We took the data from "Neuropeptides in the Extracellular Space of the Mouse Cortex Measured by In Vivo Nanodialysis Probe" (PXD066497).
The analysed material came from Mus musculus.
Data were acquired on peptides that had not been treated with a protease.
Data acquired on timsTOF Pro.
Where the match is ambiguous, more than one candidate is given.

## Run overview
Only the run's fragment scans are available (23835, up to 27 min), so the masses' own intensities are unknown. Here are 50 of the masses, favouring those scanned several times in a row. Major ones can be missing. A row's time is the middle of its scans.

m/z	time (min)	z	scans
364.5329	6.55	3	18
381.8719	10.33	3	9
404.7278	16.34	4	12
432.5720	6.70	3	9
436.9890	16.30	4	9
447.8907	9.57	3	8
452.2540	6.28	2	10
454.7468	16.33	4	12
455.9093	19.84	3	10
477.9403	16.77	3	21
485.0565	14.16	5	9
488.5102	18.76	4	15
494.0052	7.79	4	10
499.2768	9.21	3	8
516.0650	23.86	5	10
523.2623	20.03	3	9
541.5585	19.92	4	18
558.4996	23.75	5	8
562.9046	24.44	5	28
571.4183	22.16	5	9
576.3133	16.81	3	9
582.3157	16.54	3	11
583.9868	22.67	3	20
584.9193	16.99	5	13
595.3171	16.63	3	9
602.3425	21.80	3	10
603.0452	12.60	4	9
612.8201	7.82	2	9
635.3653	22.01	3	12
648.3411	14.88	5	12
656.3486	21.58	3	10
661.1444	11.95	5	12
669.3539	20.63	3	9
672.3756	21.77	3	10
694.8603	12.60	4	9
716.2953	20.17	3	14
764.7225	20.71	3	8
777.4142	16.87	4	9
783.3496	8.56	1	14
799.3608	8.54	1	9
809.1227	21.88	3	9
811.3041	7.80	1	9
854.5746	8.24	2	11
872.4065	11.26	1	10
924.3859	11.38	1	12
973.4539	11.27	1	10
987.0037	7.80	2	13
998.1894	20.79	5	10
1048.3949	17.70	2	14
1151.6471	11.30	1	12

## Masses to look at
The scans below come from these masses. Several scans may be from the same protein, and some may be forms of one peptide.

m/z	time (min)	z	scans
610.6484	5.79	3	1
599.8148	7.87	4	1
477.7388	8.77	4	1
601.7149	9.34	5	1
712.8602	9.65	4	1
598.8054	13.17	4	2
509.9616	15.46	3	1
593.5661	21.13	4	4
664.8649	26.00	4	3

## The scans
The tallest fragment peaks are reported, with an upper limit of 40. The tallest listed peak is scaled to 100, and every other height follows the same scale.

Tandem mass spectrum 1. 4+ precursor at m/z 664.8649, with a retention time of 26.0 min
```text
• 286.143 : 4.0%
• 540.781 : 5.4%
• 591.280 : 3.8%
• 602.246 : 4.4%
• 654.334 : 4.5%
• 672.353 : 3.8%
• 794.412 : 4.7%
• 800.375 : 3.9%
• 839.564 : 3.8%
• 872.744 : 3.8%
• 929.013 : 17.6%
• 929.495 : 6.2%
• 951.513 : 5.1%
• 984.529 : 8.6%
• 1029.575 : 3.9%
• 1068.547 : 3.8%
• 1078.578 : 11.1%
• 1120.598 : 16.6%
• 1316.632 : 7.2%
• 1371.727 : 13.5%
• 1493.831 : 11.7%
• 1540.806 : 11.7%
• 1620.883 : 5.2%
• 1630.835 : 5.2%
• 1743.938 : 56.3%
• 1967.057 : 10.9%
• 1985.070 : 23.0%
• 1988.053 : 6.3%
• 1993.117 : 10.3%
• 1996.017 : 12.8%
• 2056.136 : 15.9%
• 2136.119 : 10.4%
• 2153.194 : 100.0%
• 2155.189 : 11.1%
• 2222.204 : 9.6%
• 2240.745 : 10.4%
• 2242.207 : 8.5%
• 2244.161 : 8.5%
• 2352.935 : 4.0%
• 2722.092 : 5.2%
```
Assignments:
  1371.727 y10+
  1743.938 y14+
  929.013 y15++ +L
  1985.070 y16+ +Q
  2056.136 y17+ +A
  2153.194 y18+ +P
  1120.598 y19++ +S
  1967.057 y16-H2O+
  984.529 y16-NH3++
  2136.119 y18-NH3+
  2222.204 y19-H2O+
  654.334 b7-H2O+
Match: VVSMSPAQLGTTIYKEFEKRKML
Conf.: 90%
From: Succinate--CoA ligase [ADP/GDP-forming] subunit alpha, mitochondrial (Suclg1, Q9WUM5)

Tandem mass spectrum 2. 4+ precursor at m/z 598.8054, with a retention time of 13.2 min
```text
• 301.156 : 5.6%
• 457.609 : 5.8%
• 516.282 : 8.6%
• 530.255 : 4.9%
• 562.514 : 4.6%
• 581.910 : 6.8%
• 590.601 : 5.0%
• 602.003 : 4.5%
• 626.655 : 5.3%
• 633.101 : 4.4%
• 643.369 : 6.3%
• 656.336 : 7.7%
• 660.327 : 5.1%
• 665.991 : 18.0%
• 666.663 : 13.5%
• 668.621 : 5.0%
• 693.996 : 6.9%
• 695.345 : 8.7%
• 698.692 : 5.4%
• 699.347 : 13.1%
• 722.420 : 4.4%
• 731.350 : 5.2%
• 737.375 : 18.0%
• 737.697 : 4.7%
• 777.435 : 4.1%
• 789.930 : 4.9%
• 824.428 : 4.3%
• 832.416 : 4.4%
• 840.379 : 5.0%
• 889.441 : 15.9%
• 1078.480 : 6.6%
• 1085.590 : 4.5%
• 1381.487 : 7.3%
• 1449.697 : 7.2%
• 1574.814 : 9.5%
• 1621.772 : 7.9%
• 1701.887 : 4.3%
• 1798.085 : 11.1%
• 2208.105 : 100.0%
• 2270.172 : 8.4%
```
Assignments:
  889.441 y7+
  698.692 y17+++
  2208.105 y18+ +N
  1574.814 b14+
Match: AINVSSRFEEEIKAEQEERK
Conf.: 60%
From: EF-hand domain-containing protein D2 (Efhd2, Q9D8Y0), if the peptide is right

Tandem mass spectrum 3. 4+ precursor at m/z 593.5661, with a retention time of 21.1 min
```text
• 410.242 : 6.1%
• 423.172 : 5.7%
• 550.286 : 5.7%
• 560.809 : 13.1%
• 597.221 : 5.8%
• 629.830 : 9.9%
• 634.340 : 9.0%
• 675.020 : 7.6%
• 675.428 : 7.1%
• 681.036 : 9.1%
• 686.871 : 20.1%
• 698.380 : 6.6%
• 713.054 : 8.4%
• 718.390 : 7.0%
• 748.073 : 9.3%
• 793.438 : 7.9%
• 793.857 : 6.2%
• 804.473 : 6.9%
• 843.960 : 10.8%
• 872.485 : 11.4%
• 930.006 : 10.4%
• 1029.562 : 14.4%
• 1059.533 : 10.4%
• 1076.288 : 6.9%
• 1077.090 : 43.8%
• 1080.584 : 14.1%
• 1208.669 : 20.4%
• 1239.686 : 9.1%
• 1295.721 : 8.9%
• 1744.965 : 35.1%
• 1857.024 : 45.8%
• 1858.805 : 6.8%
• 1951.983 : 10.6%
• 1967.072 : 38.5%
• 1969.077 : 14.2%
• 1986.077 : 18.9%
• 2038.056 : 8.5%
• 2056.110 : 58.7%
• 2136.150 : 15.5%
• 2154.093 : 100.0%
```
Assignments:
  675.428 y5+
  804.473 y6+ +E
  1080.584 y8+ +EF
  1208.669 y9+ +K
  793.438 y12++ +TIY
  843.960 y13++ +T
  872.485 y14++ +G
  1857.024 y15+ +L
  2056.110 y17+ +AQ
  1077.090 y18++ +P
  718.390 y18+++
  560.809 y19++++ +S
  1967.072 y16-H2O+
  2136.150 y18-NH3+
Match: MSPAQLGTTIYKEFEKRKML
Conf.: 99%
From: Succinate--CoA ligase [ADP/GDP-forming] subunit alpha, mitochondrial (Suclg1, Q9WUM5)

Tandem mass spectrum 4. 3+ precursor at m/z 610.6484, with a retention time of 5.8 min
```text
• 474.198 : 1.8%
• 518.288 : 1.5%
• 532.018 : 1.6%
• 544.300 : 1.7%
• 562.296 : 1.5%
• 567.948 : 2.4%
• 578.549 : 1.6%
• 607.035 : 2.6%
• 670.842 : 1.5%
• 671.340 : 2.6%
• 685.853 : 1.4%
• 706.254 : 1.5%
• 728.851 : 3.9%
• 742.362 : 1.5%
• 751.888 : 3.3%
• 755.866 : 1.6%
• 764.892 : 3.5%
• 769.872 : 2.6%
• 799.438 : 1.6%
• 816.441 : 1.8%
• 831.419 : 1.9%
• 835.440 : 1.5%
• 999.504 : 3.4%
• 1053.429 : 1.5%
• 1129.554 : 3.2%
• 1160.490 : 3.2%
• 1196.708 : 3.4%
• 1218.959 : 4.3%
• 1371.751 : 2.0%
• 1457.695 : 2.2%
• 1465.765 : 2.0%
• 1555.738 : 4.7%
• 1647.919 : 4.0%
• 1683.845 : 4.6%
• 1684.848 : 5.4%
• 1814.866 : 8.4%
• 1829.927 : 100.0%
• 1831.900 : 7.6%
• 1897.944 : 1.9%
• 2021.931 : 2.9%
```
Assignments:
  831.419 y7+
  544.300 y9++ +KK
  999.504 b8+
  728.851 b12++
  1555.738 b13+ +V
  1683.845 b14+ +K
  769.872 b13-NH3++
  1684.848 b14+ 13C
Match: AEQEERKKQAEEVKQ
Conf.: 90%
From: EF-hand domain-containing protein D2 (Efhd2, Q9D8Y0)

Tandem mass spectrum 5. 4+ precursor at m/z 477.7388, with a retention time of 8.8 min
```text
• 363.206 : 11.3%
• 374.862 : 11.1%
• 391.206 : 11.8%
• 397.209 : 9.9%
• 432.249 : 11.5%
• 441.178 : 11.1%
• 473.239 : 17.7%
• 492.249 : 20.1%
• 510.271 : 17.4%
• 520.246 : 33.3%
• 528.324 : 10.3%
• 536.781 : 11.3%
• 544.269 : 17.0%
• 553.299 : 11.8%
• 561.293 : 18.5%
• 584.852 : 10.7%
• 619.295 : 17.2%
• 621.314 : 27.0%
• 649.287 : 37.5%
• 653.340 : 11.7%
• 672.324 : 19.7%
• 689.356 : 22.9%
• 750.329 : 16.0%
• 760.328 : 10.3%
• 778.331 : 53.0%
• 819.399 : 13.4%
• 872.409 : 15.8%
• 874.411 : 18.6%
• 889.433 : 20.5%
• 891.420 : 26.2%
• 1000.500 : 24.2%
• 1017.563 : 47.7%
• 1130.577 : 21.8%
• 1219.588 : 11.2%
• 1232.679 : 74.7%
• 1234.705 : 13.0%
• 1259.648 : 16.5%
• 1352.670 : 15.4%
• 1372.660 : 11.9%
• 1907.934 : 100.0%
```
Assignments:
  432.249 y3+ +ERK
  561.293 y4+ +E
  689.356 y5+ +Q
  889.433 y7+ +AE
  1259.648 y10+ +EIK
  391.206 b3+ +SRF
  520.246 b4+ +E
  649.287 b5+ +E
  778.331 b6+ +E
  891.420 b7+ +I
  1219.588 b10+ +KAE
  544.269 y4-NH3+
  672.324 y5-NH3+
  872.409 y7-NH3+
  1000.500 y8-NH3+
  621.314 y10-H2O++
  760.328 b6-H2O+
  536.781 b9-H2O++
  363.206 a3+
  473.239 parent-H2O++++
  1907.934 parent+
Match: SRFEEEIKAEQEERK
Conf.: 99%
From: EF-hand domain-containing protein D2 (Efhd2, Q9D8Y0)

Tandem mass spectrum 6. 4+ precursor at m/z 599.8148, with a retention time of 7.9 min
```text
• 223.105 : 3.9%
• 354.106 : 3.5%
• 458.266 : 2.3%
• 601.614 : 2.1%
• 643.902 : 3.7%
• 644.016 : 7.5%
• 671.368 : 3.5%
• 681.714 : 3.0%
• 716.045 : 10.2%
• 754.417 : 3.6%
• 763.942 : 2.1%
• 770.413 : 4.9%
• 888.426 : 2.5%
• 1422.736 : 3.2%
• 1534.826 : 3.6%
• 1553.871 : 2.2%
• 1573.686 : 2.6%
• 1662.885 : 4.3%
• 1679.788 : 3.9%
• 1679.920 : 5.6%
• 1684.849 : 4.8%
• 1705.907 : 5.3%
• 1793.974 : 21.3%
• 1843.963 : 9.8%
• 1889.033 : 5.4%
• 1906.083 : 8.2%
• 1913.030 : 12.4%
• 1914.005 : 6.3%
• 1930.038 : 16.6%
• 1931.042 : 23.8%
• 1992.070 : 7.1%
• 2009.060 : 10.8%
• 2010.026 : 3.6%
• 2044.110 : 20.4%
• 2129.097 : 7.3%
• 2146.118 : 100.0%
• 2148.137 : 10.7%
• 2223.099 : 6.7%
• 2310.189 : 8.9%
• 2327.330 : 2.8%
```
Assignments:
  458.266 y6++
  1679.920 y12+
  1930.038 y14+ +SY
  644.016 y14+++
  681.714 y15+++ +I
  2146.118 y16+ +C
  716.045 y16+++
  770.413 y17+++ +Y
  354.106 b3+ +SYC
  1534.826 y11-NH3+
  1662.885 y12-NH3+
  1913.030 y14-NH3+
  2129.097 y16-NH3+
  2223.099 b17-H2O+
  223.105 a2+
  1931.042 y14+ 13C
Match: SYCISYKELKHERRRKYH
Conf.: 90%
From: ATP synthase F(0) complex subunit f, mitochondrial (Atp5mf, P56135)

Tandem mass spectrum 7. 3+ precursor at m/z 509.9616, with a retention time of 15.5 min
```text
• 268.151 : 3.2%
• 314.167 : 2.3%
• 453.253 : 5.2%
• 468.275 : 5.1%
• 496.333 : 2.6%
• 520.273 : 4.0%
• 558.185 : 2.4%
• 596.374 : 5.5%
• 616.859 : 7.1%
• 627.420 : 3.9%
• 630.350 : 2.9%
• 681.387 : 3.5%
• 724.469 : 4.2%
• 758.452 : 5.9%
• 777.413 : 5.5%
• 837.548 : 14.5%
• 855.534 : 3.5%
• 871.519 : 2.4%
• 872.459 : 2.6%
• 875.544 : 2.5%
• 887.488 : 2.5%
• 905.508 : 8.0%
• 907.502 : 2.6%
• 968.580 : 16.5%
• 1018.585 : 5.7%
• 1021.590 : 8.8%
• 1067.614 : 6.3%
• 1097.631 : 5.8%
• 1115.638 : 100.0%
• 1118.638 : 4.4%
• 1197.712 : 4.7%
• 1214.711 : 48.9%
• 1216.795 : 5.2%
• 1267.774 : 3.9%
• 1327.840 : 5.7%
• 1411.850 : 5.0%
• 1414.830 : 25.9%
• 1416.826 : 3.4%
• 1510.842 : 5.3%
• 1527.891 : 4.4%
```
Assignments:
  520.273 y4+
  777.413 y6+ +EK
  905.508 y7+ +K
  453.253 y7++
  1018.585 y8+ +L
  1115.638 y9+ +P
  1214.711 y10+ +V
  1414.830 y12+ +SL
  314.167 b3+ +(ac)-ASL
  630.350 y5-H2O+
  887.488 y7-H2O+
  1097.631 y9-H2O+
  1197.712 y10-NH3+
  468.275 int PLKE
  596.374 int PLKEK
  724.469 int PLKEKK
Match: (ac)-ASLVPLKEKKLME
Conf.: 99%
From: ATP synthase F(0) complex subunit f, mitochondrial (Atp5mf, P56135)

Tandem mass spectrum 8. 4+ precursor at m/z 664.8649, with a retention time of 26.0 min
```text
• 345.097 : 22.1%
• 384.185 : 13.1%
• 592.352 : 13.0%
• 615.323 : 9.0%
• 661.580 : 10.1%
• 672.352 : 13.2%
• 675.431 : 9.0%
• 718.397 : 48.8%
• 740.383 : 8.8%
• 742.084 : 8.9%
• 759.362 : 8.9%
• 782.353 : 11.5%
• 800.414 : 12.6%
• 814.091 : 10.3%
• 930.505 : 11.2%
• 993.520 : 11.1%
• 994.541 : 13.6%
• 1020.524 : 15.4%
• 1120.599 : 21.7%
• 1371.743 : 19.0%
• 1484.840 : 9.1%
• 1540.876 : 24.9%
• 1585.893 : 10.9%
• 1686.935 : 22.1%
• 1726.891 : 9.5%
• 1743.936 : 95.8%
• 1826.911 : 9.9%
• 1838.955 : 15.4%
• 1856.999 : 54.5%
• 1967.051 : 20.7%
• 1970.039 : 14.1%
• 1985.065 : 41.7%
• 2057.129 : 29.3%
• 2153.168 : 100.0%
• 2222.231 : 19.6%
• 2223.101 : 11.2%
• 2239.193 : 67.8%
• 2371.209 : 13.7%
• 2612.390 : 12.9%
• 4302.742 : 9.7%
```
The same precursor as scan 1 and at about the same time. The peaks in common include that scan's y10+, y14+, y16+, y18+ and y19++.
Assignments:
  675.431 y5+
  1371.743 y10+
  1484.840 y11+ +I
  1585.893 y12+ +T
  1686.935 y13+ +T
  1743.936 y14+ +G
  1856.999 y15+ +L
  1985.065 y16+ +Q
  2153.168 y18+ +PA
  718.397 y18+++
  1120.599 y19++ +S
  2371.209 y20+ +M
  615.323 y21++++ +S
  1726.891 y14-NH3+
  1967.051 y16-H2O+
  2222.231 y19-H2O+
  384.185 int SPAQ
Match: VVSMSPAQLGTTIYKEFEKRKML
Conf.: 90%
From: Succinate--CoA ligase [ADP/GDP-forming] subunit alpha, mitochondrial (Suclg1, Q9WUM5)

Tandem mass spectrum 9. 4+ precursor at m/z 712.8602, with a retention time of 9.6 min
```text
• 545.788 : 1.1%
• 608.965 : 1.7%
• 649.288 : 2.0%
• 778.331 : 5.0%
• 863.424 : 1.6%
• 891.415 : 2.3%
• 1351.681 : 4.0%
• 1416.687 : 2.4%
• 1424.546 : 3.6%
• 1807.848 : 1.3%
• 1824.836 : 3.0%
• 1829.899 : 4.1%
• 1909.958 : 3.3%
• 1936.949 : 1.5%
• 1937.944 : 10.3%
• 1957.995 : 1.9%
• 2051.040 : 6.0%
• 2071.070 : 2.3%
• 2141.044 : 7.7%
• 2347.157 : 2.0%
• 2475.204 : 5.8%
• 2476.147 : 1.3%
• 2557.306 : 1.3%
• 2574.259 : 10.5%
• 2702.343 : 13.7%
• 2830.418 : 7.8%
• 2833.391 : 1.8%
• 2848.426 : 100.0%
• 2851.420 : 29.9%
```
Relative to scan 5, the neutral mass is about 940.49 Da heavier. The peaks in common include that scan's b5+, b6+ and b7+. Moved by the same mass: that scan's y7+ to 1829.899 (y15+ here).
Assignments:
  1829.899 y15+
  1957.995 y16+ +K
  2071.070 y17+ +I
  649.288 b5+
  778.331 b6+ +E
  891.415 b7+ +I
  2475.204 b20+
  2574.259 b21+ +V
  2702.343 b22+ +K
  1351.681 b22++
  863.424 a7+
  2848.426 parent+
Match: SRFEEEIKAEQEERKKQAEEVKQ
Conf.: 90%
From: EF-hand domain-containing protein D2 (Efhd2, Q9D8Y0)

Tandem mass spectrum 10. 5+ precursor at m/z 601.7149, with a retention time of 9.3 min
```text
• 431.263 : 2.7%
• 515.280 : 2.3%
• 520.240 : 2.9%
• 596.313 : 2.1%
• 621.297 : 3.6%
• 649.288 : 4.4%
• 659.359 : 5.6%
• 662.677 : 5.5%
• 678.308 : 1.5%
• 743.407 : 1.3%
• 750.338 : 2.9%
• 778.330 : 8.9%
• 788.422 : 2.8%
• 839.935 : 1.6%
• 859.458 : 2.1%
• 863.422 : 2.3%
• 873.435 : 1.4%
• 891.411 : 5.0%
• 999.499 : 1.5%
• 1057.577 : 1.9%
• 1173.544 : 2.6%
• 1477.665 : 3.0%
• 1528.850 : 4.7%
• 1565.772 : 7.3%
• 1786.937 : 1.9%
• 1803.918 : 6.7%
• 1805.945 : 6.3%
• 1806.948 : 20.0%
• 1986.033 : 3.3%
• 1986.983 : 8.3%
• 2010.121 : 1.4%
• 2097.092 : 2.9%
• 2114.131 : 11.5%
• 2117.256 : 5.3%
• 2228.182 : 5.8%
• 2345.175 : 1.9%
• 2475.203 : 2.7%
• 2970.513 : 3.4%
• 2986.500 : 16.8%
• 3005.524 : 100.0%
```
Relative to scan 9, this peptide measures about 156.13 Da heavier. Recurring here: that scan's b5+, b6+, b7+ and b20+. Shifted by that mass: that scan's y15+ to 1986.033 (y16+ here), y16+ to 2114.131 (y17+ here).
Assignments:
  431.263 y3+ +KQR
  788.422 y6+ +EEV
  859.458 y7+ +A
  1528.850 y12+
  1986.033 y16+
  662.677 y16+++
  2114.131 y17+ +K
  1057.577 y17++
  520.240 b4+
  649.288 b5+ +E
  778.330 b6+ +E
  891.411 b7+ +I
  2475.203 b20+
  2097.092 y17-NH3+
  621.297 a5+
  750.338 a6+
  863.422 a7+
Match: SRFEEEIKAEQEERKKQAEEVKQR
Conf.: 90%
From: EF-hand domain-containing protein D2 (Efhd2, Q9D8Y0)

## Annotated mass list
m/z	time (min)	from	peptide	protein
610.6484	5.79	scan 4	AEQEERKKQAEEVKQ	Efhd2
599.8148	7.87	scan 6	SYCISYKELKHERRRKYH	Atp5mf
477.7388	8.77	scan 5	SRFEEEIKAEQEERK	Efhd2
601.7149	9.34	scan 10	SRFEEEIKAEQEERKKQAEEVKQR	Efhd2
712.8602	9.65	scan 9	SRFEEEIKAEQEERKKQAEEVKQ	Efhd2
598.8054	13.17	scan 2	AINVSSRFEEEIKAEQEERK (uncertain)	Efhd2, if the peptide is right
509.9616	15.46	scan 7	(ac)-ASLVPLKEKKLME	Atp5mf
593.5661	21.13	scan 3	MSPAQLGTTIYKEFEKRKML	Suclg1
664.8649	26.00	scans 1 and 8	VVSMSPAQLGTTIYKEFEKRKML	Suclg1

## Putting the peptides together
- Scans 1, 3 and 8: 2 peptides of Succinate--CoA ligase [ADP/GDP-forming] subunit alpha, mitochondrial (Suclg1, Q9WUM5). These scans cover residues 324-346 of its 346 residues.
- Scans 4, 5, 9 and 10: 4 peptides of EF-hand domain-containing protein D2 (Efhd2, Q9D8Y0). These scans cover residues 205-228 of its 240 residues. Scan 2 may belong here too.
- Scans 6 and 7: 2 peptides of ATP synthase F(0) complex subunit f, mitochondrial (Atp5mf, P56135). These scans cover residues 2-14 and 71-88 of its 88 residues.